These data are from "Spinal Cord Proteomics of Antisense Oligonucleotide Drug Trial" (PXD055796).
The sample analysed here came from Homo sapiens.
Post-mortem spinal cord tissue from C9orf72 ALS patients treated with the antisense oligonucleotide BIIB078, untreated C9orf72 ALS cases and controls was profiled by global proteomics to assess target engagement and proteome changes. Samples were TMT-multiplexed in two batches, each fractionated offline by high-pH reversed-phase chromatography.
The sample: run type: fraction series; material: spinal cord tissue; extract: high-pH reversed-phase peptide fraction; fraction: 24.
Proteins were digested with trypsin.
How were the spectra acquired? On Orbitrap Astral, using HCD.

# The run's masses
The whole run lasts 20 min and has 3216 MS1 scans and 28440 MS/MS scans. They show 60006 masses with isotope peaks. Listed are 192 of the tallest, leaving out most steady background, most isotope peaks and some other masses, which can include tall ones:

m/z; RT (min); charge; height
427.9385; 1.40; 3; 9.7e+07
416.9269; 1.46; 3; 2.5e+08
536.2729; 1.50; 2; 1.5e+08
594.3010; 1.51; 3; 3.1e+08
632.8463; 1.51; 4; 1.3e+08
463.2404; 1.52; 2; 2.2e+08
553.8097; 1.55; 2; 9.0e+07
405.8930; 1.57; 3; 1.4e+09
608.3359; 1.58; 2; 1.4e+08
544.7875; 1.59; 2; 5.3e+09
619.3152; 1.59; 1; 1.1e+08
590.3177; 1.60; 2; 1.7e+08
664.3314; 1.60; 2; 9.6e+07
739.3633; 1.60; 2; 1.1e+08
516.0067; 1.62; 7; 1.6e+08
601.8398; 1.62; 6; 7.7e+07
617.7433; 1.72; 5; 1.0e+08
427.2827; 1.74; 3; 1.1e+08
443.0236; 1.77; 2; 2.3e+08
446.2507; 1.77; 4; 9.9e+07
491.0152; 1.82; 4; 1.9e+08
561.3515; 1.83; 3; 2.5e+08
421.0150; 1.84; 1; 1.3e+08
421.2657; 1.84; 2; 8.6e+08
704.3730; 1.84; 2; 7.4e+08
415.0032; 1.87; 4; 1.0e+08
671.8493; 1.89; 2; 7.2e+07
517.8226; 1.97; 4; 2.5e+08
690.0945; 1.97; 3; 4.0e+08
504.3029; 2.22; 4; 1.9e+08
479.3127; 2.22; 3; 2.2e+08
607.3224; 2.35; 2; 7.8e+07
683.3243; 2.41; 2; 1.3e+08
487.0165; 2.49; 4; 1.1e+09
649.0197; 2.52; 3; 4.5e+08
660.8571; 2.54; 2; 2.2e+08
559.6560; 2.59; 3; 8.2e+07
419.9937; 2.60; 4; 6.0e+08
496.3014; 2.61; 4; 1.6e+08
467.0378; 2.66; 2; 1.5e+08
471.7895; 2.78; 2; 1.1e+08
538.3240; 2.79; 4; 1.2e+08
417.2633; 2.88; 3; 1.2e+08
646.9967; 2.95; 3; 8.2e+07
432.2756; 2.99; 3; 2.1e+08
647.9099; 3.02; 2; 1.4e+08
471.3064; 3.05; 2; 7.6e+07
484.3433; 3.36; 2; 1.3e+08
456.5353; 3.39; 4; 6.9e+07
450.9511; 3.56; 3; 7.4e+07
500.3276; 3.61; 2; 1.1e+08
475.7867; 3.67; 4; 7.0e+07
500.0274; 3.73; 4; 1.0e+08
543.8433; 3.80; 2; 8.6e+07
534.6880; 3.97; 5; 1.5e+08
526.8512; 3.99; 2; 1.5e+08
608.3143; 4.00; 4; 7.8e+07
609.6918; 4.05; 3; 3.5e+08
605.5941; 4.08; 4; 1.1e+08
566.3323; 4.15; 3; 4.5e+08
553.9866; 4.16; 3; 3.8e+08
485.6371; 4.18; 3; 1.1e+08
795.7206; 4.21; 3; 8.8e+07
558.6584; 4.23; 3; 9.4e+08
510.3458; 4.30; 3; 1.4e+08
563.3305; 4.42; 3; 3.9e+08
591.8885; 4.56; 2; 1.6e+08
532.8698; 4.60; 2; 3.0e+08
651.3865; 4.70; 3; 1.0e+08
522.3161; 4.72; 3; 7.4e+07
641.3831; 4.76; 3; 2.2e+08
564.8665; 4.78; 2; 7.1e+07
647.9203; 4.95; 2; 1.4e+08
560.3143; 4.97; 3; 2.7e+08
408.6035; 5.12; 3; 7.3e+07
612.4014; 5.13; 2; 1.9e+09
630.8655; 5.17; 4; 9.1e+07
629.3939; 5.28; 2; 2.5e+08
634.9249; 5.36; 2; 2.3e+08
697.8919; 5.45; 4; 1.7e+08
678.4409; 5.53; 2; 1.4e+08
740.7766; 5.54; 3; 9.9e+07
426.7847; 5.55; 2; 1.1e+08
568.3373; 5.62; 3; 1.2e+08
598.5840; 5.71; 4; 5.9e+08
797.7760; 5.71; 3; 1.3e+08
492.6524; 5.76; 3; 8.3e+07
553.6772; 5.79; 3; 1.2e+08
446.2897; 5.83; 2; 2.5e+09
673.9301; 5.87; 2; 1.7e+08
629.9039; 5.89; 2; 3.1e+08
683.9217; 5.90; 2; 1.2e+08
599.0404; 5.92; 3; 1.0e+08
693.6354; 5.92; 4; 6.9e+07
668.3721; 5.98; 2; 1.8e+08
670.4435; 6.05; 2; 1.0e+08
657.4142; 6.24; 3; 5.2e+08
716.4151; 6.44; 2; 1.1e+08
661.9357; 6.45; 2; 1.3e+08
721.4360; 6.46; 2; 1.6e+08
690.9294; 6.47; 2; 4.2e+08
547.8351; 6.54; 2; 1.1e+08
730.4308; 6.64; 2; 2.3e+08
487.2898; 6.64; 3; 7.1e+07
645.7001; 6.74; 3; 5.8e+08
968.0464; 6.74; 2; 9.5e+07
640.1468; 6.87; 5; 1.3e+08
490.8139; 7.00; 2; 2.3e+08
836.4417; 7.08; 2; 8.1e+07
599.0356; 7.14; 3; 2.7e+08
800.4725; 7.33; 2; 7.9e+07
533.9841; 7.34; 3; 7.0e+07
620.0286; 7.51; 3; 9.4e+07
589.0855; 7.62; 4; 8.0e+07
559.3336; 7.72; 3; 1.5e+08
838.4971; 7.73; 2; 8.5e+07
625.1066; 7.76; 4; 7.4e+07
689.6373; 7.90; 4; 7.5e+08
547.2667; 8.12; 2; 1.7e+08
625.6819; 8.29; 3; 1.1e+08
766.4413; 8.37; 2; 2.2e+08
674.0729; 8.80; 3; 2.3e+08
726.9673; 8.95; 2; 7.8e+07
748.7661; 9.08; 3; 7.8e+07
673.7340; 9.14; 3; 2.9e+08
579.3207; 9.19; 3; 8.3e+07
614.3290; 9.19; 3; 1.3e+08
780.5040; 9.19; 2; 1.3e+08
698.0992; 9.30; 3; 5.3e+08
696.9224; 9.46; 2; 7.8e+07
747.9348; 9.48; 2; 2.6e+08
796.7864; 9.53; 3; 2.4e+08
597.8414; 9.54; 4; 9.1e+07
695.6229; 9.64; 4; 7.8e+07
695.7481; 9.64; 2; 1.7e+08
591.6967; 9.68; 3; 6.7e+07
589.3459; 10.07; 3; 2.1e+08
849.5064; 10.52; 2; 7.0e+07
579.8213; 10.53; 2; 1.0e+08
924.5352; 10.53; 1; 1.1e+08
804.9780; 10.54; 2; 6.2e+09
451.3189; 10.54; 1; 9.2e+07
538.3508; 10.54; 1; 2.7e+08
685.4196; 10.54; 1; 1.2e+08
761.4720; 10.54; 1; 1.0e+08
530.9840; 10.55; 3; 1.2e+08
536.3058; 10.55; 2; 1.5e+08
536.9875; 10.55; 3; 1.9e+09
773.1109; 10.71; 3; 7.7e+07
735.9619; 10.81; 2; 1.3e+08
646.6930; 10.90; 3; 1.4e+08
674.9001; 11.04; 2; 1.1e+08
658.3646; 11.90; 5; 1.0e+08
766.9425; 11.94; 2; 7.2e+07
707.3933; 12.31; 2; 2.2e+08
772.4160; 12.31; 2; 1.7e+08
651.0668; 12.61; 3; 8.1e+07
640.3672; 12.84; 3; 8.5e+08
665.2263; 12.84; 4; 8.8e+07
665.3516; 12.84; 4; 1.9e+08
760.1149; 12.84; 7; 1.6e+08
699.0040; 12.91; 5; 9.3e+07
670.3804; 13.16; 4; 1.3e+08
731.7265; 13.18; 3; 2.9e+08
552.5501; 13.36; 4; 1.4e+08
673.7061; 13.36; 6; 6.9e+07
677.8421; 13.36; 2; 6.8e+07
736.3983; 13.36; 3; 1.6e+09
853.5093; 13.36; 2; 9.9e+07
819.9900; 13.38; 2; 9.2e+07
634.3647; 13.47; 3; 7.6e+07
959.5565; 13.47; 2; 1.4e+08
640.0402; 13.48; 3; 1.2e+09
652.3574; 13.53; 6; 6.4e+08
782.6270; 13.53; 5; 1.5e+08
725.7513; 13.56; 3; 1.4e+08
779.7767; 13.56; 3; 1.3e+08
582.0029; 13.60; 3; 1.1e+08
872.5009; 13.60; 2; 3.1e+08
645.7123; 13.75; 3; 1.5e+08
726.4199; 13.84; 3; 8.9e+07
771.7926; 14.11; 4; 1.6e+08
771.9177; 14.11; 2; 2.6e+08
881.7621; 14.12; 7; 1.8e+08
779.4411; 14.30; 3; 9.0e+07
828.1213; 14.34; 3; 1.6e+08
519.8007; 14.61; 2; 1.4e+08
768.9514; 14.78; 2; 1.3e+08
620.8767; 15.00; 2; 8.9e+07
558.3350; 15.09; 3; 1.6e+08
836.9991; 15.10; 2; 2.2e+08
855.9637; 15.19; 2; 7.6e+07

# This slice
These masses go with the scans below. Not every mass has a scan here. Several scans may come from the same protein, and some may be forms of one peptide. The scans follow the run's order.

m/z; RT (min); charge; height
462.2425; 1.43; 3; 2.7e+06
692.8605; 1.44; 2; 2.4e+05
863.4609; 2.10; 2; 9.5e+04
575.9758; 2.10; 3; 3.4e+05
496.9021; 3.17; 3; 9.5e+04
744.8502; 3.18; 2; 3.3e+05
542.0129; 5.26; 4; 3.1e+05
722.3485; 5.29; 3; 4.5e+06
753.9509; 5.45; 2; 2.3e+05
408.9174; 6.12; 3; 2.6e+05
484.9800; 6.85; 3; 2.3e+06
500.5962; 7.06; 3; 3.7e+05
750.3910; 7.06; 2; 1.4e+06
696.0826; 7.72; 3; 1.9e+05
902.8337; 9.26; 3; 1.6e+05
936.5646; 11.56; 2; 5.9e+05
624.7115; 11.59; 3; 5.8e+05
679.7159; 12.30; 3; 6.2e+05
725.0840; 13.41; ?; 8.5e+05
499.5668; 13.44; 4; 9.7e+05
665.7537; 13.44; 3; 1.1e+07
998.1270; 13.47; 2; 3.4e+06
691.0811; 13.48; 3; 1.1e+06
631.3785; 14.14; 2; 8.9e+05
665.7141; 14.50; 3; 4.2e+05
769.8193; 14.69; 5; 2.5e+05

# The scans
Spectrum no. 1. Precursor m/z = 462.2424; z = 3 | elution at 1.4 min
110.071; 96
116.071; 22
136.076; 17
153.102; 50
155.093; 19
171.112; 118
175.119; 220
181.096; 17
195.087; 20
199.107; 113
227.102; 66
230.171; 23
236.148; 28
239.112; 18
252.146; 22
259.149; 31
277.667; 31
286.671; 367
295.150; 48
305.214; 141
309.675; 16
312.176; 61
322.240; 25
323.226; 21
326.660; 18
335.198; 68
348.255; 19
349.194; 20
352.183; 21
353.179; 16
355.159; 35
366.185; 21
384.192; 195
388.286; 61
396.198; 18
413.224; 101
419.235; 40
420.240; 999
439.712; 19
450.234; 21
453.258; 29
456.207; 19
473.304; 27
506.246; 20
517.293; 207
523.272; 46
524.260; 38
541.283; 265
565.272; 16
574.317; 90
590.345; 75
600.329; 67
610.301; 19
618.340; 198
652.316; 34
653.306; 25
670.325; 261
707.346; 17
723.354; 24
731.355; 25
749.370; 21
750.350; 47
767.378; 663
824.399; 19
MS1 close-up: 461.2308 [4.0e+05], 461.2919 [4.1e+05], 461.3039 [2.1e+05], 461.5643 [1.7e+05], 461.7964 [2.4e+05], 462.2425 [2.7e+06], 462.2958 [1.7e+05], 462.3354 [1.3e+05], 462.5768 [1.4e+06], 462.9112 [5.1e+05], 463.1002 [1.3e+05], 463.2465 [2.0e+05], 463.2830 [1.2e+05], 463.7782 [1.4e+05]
Candidates:
#1 [TMTpro]-DPTPEQTHR - 0.99
Source protein: Alpha-2-antiplasmin (SERPINF2, P08697)
Ion assignments:
110.071  immonium H
171.112  int PT-CO
175.119  y1
181.096  int PT-H2O
199.107  int PT
227.102  int PE
239.112  int TH
295.150  y2-NH3
305.214  cleaved tag
312.176  y2
326.660  y5-H2O++
355.159  int PEQ
384.192  y6++
396.198  y3-NH3
413.224  y3
420.240  b1
456.207  int TPEQ
517.293  b2
523.272  y4-H2O
524.260  y4-NH3
541.283  y4
590.345  a3
600.329  b3-H2O
618.340  b3
652.316  y5-H2O
670.325  y5
749.370  y6-H2O
750.350  y6-NH3
767.378  y6

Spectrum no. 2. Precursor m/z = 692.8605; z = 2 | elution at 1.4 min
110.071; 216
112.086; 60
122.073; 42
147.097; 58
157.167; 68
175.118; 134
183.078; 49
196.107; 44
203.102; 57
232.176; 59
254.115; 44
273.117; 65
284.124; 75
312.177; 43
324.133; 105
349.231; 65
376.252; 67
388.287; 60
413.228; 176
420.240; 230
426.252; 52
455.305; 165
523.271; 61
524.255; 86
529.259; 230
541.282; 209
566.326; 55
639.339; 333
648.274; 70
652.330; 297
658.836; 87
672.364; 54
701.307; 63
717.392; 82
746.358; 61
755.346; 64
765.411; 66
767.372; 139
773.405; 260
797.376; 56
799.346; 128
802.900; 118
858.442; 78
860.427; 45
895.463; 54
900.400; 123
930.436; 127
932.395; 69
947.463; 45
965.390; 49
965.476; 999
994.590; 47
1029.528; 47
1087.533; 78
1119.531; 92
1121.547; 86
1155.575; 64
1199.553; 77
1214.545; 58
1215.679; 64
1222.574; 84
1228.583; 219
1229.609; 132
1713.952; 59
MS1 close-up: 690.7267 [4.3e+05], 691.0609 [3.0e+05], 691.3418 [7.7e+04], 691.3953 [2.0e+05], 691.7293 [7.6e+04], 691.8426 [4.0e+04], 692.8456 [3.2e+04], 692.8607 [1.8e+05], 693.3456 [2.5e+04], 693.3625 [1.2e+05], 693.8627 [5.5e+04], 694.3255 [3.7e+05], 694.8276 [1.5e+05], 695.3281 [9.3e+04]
The same neutral mass as scan 1, at another charge and at about the same time. Shared peaks include that scan's b1, y1, y2, y3, y4 and y6.
Candidates:
#1 [TMTpro]-DPTPEQTHR - 0.99
Source protein: Alpha-2-antiplasmin (SERPINF2, P08697)
Ion assignments:
110.071  immonium H
112.086  immonium R-NH3
175.118  y1
312.177  y2
413.228  y3
420.240  b1
523.271  y4-H2O
524.255  y4-NH3
541.282  y4
767.372  y6
947.463  y8-H2O
965.476  y8

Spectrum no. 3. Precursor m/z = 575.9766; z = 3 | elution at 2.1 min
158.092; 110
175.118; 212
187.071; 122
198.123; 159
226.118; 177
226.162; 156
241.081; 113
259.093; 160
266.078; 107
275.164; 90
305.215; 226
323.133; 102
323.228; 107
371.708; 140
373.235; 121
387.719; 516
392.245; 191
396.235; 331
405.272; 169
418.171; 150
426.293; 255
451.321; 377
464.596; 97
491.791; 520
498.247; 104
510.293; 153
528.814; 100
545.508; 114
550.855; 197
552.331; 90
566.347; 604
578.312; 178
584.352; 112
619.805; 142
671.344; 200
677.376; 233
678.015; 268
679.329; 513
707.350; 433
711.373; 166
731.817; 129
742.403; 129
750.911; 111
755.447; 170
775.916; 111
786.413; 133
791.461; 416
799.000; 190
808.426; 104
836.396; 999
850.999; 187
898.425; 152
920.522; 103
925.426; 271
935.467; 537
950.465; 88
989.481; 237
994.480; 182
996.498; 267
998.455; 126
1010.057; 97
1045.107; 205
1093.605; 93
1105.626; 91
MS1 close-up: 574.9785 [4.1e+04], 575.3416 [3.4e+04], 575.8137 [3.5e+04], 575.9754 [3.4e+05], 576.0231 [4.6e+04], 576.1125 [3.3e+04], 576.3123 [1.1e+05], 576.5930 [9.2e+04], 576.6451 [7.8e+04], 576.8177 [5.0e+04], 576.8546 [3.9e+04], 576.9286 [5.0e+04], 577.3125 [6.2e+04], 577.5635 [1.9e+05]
Candidates:
#1 [TMTpro]-SEGEEVPQDK[TMTpro] - 0.99
Source protein: Apoptosis-inducing factor 1, mitochondrial (AIFM1, O95831)
Ion assignments:
226.162  y1++
275.164  y2-NH3++
305.215  cleaved tag
387.719  y4-NH3++
392.245  b1
396.235  y4++
451.321  y1
510.293  y6++
566.347  y2
578.312  b3
677.376  y3-NH3
707.350  b4
791.461  y4
836.396  b5
935.467  b6

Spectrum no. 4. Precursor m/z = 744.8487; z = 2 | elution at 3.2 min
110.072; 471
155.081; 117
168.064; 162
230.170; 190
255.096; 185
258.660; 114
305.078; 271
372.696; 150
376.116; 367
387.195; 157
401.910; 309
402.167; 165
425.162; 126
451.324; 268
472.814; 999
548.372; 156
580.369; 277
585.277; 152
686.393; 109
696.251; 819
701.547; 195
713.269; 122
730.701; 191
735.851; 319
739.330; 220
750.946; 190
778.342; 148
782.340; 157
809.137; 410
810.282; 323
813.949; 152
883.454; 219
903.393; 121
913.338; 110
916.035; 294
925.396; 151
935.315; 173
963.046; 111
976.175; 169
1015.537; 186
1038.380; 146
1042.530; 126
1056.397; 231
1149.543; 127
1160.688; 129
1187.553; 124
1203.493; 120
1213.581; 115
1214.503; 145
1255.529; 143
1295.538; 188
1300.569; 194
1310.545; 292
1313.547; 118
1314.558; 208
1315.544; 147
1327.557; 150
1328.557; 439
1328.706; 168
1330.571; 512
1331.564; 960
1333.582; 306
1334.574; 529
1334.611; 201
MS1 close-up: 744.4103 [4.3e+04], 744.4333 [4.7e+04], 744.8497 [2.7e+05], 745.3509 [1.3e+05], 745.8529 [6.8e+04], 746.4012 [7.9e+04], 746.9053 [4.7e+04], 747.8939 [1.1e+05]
Candidates:
#1 [Acetyl]-M[Oxidation]DAVDATM[Oxidation]EK[TMTpro] - 0.90
Source protein: Calcyphosin (CAPS, Q13938)
Ion assignments:
305.078  b2
376.116  b3
451.324  y1
580.369  y2
735.851  parent-H2O++
1038.380  b9

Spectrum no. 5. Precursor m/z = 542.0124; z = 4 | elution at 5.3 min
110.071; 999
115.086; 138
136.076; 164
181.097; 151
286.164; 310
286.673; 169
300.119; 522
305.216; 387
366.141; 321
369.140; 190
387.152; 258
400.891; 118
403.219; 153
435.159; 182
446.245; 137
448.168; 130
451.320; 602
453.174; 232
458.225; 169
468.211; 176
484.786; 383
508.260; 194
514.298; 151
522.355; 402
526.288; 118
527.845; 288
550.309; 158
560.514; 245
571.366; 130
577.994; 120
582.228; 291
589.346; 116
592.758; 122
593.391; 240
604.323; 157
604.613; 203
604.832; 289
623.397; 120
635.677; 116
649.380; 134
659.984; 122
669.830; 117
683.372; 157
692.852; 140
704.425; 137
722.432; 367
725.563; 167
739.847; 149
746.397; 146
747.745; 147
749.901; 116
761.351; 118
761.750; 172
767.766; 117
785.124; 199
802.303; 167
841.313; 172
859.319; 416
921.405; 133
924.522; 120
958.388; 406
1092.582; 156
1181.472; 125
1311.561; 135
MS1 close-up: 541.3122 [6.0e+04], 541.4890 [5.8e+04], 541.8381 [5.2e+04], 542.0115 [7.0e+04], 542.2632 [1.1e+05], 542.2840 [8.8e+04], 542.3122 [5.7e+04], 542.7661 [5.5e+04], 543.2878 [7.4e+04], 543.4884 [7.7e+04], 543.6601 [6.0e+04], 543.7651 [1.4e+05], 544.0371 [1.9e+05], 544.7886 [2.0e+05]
Candidates:
#1 [Acetyl]-ADHSFSDGVPSDSVEAAK[TMTpro] - 0.99
Source protein: Nucleosome assembly protein 1-like 4 (NAP1L4, Q99733)
Ion assignments:
110.071  immonium H
300.119  int PSD
366.141  b3
387.152  int PSDS
435.159  b4-H2O
451.320  y1
453.174  b4
522.355  y2
582.228  b5-H2O
593.391  y3
604.323  y9++
704.425  y4-H2O
722.432  y4
802.303  b7
841.313  b8-H2O
859.319  b8
958.388  b9
1092.582  y8-H2O

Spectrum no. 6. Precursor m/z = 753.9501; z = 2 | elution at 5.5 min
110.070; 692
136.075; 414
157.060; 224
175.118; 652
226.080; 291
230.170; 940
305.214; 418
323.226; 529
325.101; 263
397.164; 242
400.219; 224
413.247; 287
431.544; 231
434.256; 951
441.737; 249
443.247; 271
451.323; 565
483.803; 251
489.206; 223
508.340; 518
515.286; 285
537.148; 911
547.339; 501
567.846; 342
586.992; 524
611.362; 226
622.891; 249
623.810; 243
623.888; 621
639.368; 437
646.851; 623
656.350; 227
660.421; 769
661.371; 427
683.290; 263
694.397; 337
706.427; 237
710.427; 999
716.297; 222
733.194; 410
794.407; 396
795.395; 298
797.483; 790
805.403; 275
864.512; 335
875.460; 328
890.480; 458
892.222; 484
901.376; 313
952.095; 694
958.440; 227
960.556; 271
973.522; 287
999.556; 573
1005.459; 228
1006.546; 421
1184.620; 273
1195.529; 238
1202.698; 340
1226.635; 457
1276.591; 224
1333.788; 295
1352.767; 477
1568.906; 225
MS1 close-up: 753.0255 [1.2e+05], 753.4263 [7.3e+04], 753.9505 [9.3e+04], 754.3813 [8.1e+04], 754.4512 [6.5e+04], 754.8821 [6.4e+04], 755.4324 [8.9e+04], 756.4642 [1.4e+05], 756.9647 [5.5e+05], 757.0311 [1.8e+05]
Candidates:
#1 [TMTpro]-EILHAMGK[TMTpro] - 0.99
Source protein: Amine oxidase [flavin-containing] B (MAOB, P27338)
Ion assignments:
110.070  immonium H
305.214  cleaved tag
397.164  int HAMG
434.256  b1
451.323  y1
508.340  y2
547.339  b2
660.421  b3
710.427  y4
797.483  b4
960.556  y6
999.556  b6

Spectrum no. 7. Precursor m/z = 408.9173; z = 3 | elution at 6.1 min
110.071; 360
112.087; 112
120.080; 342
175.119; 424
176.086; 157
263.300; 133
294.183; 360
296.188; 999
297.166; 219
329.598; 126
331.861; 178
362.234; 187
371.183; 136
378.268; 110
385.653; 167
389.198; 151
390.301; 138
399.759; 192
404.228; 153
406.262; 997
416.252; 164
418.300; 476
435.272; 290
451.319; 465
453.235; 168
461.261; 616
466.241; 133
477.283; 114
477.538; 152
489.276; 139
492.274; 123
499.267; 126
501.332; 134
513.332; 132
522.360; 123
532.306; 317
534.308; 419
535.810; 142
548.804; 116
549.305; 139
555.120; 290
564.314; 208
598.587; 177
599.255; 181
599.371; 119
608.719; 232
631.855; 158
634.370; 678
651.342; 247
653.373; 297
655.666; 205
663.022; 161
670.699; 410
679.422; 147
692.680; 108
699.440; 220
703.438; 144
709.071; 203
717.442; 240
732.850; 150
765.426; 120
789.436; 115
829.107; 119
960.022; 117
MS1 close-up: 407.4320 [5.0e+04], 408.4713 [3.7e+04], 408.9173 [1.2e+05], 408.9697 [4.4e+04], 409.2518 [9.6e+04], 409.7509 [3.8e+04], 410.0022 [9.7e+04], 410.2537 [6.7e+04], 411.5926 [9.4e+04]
Candidates:
#1 [TMTpro]-LTDIFRR - 0.60
Source protein: Programmed cell death protein 6 (PDCD6, O75340), if the peptide is right
Ion assignments:
112.087  immonium R-NH3
120.080  immonium F
175.119  y1
296.188  y4++
390.301  a1
404.228  y6++
418.300  b1
461.261  y3-NH3
501.332  b2-H2O
634.370  b3
789.436  y6-H2O

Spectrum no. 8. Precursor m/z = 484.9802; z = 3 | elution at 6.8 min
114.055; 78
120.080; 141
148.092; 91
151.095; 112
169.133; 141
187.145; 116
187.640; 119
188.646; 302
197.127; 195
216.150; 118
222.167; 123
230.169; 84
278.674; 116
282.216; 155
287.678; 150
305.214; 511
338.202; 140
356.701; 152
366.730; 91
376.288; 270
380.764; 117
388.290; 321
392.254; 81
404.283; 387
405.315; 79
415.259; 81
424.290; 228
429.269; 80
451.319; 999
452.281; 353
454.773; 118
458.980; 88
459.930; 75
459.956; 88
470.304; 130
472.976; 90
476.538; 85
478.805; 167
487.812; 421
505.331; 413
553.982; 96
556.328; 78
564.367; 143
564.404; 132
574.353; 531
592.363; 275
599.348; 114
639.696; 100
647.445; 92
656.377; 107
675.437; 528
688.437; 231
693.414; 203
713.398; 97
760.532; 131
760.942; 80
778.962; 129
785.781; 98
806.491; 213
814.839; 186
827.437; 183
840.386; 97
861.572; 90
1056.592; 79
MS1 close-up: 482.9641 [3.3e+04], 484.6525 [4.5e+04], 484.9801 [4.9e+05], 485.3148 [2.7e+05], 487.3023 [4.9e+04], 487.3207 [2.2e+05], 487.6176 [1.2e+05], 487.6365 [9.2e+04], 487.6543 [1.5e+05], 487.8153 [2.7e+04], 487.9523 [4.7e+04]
Candidates:
#1 [TMTpro]-VTSTLT[Dehydrated]IK[TMTpro] - 0.90
Source protein: Immunoglobulin heavy constant mu (IGHM, P01871) (or a close relative)
Ion assignments:
305.214  cleaved tag
376.288  a1
380.764  y4++
404.283  b1
451.319  y1
505.331  b2
564.367  a3
564.404  y2
574.353  b3-H2O
592.363  b3
647.445  y3
693.414  b4
760.532  y4
806.491  b5
861.572  y5

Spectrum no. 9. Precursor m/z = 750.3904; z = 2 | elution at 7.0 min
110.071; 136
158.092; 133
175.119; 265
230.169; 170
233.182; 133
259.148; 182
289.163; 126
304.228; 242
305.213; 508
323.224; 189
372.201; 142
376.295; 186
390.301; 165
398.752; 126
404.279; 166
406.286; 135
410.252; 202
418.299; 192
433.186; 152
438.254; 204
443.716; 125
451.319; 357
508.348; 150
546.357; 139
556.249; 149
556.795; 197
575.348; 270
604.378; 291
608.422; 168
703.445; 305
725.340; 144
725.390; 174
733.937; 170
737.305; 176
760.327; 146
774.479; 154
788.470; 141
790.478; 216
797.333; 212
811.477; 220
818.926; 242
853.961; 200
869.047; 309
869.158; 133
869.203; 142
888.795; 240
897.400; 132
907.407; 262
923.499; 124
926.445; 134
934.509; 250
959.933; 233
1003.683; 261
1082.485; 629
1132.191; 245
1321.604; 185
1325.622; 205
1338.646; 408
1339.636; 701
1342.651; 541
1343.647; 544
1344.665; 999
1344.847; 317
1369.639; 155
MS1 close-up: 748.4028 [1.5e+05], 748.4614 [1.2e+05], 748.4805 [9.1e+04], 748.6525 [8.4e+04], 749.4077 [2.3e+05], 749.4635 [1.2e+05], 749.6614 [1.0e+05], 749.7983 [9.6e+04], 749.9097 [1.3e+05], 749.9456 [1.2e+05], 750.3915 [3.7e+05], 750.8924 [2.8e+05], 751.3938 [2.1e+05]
Candidates:
#1 [TMTpro]-LWVAC[Carbamidomethyl]YNGGR - 0.99
Source protein: Regucalcin (RGN, Q15493)
Ion assignments:
158.092  y1-NH3
175.119  y1
289.163  y3
305.213  cleaved tag
390.301  a1
418.299  b1
604.378  b2
703.445  b3
774.479  b4
797.333  y7
934.509  b5
1082.485  y9

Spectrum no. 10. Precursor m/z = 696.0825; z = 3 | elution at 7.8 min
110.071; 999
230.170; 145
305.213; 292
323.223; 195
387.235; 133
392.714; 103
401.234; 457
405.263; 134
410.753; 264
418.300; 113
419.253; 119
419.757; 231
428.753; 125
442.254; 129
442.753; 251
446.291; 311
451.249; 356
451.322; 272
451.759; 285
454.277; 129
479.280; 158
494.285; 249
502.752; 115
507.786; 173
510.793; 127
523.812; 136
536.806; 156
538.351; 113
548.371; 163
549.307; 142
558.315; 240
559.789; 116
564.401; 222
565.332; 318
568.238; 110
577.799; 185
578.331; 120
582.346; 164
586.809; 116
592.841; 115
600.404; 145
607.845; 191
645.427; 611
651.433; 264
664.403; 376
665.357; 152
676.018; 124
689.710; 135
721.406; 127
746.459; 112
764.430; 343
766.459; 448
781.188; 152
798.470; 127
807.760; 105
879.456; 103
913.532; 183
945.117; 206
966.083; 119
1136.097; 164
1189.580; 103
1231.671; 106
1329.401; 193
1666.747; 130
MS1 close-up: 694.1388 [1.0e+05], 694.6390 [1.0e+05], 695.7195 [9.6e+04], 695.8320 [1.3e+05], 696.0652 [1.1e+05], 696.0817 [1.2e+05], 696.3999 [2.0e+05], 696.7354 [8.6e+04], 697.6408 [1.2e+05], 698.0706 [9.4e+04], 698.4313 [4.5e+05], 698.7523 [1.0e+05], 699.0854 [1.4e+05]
Candidates:
#1 [TMTpro]-TMQVHLTVQVPPK[TMTpro] - 0.99
Source protein: Neuronal growth regulator 1 (NEGR1, Q7Z3B1)
Ion assignments:
110.071  immonium H
305.213  cleaved tag
323.223  y3++
451.249  b5++
451.322  y1
507.786  b6++
548.371  y2
549.307  b7-H2O++
558.315  b7++
607.845  b8++
645.427  y3
665.357  b3
721.406  b10++
764.430  b4
766.459  y11-H2O++

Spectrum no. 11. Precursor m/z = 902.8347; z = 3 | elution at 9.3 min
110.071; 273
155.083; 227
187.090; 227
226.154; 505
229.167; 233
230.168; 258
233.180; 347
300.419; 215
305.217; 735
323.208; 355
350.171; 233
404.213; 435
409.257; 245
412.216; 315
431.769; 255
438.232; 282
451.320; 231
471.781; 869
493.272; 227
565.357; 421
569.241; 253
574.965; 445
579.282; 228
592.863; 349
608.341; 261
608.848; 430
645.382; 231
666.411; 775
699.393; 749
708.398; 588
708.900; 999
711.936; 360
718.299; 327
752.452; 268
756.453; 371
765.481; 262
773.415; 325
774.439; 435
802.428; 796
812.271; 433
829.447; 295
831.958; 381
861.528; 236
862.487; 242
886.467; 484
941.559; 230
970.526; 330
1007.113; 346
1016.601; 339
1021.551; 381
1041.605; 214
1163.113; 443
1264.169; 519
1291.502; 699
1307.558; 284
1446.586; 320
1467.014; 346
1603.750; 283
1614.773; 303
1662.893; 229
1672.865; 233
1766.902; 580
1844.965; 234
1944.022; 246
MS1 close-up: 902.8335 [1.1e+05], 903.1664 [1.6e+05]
Candidates:
#1 [TMTpro]-TRPWLQELSMGSPGPVTNK[TMTpro] - 0.99
Source protein: AP-4 complex accessory subunit Tepsin (TEPSIN, Q96N21)
Ion assignments:
412.216  int PVTN
431.769  y5++
451.320  y1
565.357  y2
608.341  b7++
666.411  y3
699.393  b9-H2O++
708.398  b9++
708.900  b9++ 13C
765.481  y4
802.428  b11++
941.559  b5-NH3
1016.601  y7
1672.865  b12-H2O
1844.965  b14

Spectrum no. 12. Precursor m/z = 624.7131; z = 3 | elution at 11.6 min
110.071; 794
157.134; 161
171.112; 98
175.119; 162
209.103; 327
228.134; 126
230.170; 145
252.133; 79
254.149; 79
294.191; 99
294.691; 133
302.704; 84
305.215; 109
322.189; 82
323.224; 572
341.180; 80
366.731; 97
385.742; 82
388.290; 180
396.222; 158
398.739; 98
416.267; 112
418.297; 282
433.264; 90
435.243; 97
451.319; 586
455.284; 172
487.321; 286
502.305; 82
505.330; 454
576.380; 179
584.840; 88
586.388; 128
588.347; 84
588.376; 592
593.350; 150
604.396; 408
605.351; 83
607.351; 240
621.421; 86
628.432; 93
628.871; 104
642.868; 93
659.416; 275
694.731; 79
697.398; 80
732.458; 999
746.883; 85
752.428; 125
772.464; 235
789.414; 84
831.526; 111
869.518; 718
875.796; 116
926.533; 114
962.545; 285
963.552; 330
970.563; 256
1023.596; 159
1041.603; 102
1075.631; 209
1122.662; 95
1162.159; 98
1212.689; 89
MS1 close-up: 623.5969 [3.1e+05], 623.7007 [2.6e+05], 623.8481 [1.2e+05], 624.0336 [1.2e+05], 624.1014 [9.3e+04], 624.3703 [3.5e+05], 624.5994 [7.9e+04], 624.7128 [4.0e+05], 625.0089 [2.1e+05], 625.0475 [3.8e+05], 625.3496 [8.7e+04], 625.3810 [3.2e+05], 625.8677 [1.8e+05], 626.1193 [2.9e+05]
Candidates:
#1 [TMTpro]-ISVQVATPALNLSVR - 0.99
Source protein: Autophagy-related protein 2 homolog B (ATG2B, Q96BY7)
Ion assignments:
175.119  y1
305.215  cleaved tag
341.180  int ATPA
396.222  int PALN
418.297  b1
487.321  b2-H2O
505.330  b2
586.388  b3-H2O
588.347  y5
604.396  b3
732.458  b4
772.464  y7
831.526  b5
869.518  y8
970.563  y9
1023.596  y10-H2O
1041.603  y10
1122.662  y11-H2O

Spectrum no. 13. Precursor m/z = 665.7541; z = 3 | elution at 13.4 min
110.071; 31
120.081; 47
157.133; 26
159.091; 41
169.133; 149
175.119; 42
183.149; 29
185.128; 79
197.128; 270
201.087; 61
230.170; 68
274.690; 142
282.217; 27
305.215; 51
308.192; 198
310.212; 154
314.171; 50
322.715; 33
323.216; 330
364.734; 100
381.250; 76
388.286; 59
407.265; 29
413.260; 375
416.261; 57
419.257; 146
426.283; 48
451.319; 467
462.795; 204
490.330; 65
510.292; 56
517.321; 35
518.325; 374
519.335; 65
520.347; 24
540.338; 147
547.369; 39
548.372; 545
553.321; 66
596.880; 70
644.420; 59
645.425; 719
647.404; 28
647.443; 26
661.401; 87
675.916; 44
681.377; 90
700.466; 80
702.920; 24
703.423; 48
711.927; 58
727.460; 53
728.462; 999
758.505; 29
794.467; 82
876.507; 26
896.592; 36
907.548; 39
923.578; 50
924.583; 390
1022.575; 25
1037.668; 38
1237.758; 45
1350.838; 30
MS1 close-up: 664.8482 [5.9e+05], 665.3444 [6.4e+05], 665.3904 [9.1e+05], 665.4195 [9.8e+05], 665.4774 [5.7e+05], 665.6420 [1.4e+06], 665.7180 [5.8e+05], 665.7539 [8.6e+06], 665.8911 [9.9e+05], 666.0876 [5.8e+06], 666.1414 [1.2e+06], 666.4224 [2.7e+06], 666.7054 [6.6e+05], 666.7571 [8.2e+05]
Candidates:
#1 [TMTpro]-NVPLPVIAELPPK[TMTpro] - 0.99
Source protein: Immunoglobulin heavy constant mu (IGHM, P01871) (or a close relative)
Ion assignments:
157.133  int IA-CO
169.133  int VP-CO
185.128  int IA
197.128  int VP
201.087  int AE
274.690  y2++
305.215  cleaved tag
310.212  int VPL
314.171  int IAE
323.216  y3++
381.250  int PVIA
407.265  int VPLP
419.257  b1
451.319  y1
490.330  a2
510.292  int PVIAE
518.325  b2
520.347  int PLPVI
548.372  y2
645.425  y3
700.466  a4
728.462  b4
758.505  y4
896.592  a6
907.548  b6-NH3
924.583  b6
1037.668  b7
1350.838  b10

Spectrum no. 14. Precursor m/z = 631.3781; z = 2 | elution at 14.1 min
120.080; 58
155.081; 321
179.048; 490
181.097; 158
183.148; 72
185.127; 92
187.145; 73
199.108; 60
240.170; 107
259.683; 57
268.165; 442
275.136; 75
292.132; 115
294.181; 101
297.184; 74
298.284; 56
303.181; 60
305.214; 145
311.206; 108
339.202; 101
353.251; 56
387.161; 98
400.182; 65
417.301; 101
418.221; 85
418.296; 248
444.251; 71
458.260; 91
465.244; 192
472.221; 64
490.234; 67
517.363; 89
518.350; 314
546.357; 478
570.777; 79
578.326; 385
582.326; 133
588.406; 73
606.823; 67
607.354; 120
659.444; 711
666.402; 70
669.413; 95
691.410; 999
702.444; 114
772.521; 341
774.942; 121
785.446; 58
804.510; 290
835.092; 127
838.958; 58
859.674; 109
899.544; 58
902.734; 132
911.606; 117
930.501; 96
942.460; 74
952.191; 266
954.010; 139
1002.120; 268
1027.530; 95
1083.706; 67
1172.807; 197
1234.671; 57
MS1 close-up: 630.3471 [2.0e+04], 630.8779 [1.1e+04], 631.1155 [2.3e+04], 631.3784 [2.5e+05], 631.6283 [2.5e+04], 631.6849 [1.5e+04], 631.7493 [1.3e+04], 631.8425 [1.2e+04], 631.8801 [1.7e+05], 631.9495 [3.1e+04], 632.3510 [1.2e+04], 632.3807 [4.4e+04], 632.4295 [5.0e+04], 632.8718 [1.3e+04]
Candidates:
#1 [TMTpro]-LQIIPTLC[Carbamidomethyl] - 0.98
Source protein: Gasdermin-E (GSDME, O60443)
Ion assignments:
179.048  y1
292.132  y2
305.214  cleaved tag
418.296  b1
472.221  y4-H2O
490.234  y4
546.357  b2
659.444  b3
772.521  b4
1083.706  b7

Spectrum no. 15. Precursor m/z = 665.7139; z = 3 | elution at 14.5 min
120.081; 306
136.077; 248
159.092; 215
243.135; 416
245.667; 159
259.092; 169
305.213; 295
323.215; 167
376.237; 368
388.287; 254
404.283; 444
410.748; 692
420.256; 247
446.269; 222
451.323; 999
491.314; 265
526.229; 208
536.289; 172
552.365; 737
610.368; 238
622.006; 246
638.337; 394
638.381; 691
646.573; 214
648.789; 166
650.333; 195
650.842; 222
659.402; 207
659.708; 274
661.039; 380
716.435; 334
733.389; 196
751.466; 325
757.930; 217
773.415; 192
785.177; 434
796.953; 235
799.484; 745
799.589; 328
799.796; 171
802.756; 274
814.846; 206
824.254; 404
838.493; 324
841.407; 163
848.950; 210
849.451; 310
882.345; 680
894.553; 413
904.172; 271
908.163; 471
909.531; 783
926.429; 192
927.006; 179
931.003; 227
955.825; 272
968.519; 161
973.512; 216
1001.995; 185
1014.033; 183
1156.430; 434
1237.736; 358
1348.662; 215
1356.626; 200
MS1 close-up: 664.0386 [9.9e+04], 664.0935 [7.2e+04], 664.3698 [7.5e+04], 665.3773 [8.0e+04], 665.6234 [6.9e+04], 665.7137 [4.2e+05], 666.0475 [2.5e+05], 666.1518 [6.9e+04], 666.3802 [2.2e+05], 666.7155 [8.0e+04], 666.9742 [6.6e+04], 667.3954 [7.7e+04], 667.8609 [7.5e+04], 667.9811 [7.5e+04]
Candidates:
#1 [TMTpro]-VSFLSALEEYTK[TMTpro] - 0.99
Source protein: Apolipoprotein A-I (APOA1, P02647)
Ion assignments:
120.081  immonium F
136.077  immonium Y
305.213  cleaved tag
404.283  b1
451.323  y1
491.314  b2
552.365  y2
638.381  b3
659.708  parent-H2O+++
751.466  b4
838.493  b5
909.531  b6
973.512  y5

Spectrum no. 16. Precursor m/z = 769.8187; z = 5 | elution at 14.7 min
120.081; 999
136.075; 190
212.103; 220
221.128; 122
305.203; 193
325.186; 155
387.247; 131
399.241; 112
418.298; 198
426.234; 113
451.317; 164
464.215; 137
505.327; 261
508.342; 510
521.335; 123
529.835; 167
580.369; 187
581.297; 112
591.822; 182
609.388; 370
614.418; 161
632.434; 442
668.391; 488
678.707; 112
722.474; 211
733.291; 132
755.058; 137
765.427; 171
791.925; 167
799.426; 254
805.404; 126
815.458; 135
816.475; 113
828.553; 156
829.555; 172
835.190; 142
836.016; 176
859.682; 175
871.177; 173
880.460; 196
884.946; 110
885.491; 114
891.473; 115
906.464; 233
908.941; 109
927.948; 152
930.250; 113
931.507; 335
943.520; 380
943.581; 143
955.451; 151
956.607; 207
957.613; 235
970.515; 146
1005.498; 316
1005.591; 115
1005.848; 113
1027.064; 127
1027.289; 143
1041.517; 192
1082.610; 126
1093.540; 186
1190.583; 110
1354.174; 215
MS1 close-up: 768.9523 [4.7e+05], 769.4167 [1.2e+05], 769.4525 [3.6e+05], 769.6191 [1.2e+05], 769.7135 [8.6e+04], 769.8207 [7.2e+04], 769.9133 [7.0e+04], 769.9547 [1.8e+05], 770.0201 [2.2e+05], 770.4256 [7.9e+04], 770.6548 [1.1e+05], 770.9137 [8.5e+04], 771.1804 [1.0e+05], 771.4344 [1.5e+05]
Candidates:
#1 [TMTpro]-SIYFQPPSFYVSAQDLPHIENGGVAVLTGK[TMTpro] isolated at M+2 - 0.85
#2 [TMTpro]-SIYFQPPSFYVSAQDLPHIEN[Deamidated]GGVAVLTGK[TMTpro] isolated at M+1 - 0.05
The extra dalton could be deamidation or an isotope peak.
Source protein: Apoptosis-inducing factor 1, mitochondrial (AIFM1, O95831)
Ion assignments (first sequence):
120.081  immonium F
136.075  immonium Y
305.203  y3++
451.317  y1
505.327  b2
508.342  y2
609.388  y3
668.391  b3
722.474  y4
815.458  b4
943.520  b5

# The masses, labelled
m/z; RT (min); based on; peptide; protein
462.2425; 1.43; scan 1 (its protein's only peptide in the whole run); [TMTpro]-DPTPEQTHR; SERPINF2 (rests on one peptide)
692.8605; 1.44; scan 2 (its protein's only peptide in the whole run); [TMTpro]-DPTPEQTHR; SERPINF2 (rests on one peptide)
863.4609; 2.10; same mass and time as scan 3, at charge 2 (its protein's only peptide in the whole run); [TMTpro]-SEGEEVPQDK[TMTpro]; AIFM1 (rests on one peptide)
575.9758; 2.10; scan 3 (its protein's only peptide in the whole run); [TMTpro]-SEGEEVPQDK[TMTpro]; AIFM1 (rests on one peptide)
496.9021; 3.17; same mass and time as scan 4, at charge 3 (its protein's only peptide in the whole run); [Acetyl]-M[Oxidation]DAVDATM[Oxidation]EK[TMTpro]; CAPS (rests on one peptide)
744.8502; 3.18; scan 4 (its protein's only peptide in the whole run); [Acetyl]-M[Oxidation]DAVDATM[Oxidation]EK[TMTpro]; CAPS (rests on one peptide)
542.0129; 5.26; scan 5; [Acetyl]-ADHSFSDGVPSDSVEAAK[TMTpro]; NAP1L4
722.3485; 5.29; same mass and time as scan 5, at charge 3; [Acetyl]-ADHSFSDGVPSDSVEAAK[TMTpro]; NAP1L4
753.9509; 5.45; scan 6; [TMTpro]-EILHAMGK[TMTpro]; MAOB
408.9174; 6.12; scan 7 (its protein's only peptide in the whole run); [TMTpro]-LTDIFRR (uncertain); PDCD6, if the peptide is right (rests on one peptide)
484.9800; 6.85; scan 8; [TMTpro]-VTSTLT[Dehydrated]IK[TMTpro]; IGHM (or a close relative)
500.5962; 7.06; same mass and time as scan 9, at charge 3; [TMTpro]-LWVAC[Carbamidomethyl]YNGGR; RGN
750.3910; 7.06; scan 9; [TMTpro]-LWVAC[Carbamidomethyl]YNGGR; RGN
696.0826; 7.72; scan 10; [TMTpro]-TMQVHLTVQVPPK[TMTpro]; NEGR1
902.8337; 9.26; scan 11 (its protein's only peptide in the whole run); [TMTpro]-TRPWLQELSMGSPGPVTNK[TMTpro]; TEPSIN (rests on one peptide)
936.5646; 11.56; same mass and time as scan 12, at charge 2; [TMTpro]-ISVQVATPALNLSVR; ATG2B
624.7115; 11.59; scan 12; [TMTpro]-ISVQVATPALNLSVR; ATG2B
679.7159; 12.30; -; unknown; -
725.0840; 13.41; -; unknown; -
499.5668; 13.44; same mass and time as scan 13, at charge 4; [TMTpro]-NVPLPVIAELPPK[TMTpro]; IGHM (or a close relative)
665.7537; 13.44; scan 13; [TMTpro]-NVPLPVIAELPPK[TMTpro]; IGHM (or a close relative)
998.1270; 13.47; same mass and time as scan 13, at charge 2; [TMTpro]-NVPLPVIAELPPK[TMTpro]; IGHM (or a close relative)
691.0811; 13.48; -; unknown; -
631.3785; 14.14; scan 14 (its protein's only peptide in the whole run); [TMTpro]-LQIIPTLC[Carbamidomethyl]; GSDME (rests on one peptide)
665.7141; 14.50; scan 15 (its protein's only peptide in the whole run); [TMTpro]-VSFLSALEEYTK[TMTpro]; APOA1 (rests on one peptide)
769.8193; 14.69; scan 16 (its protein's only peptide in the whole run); [TMTpro]-SIYFQPPSFYVSAQDLPHIENGGVAVLTGK[TMTpro] isolated at M+2; AIFM1 (rests on one peptide)

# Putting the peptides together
- Scans 3 and 16: 2 peptides of Apoptosis-inducing factor 1, mitochondrial (AIFM1, O95831). These scans cover residues 118-127 and 202-231 of its 613 residues.
- Scans 8 and 13: 2 peptides of Immunoglobulin heavy constant mu (IGHM, P01871). These scans cover residues 100-112 and 178-185 of its 474 residues. Each could also come from a close relative.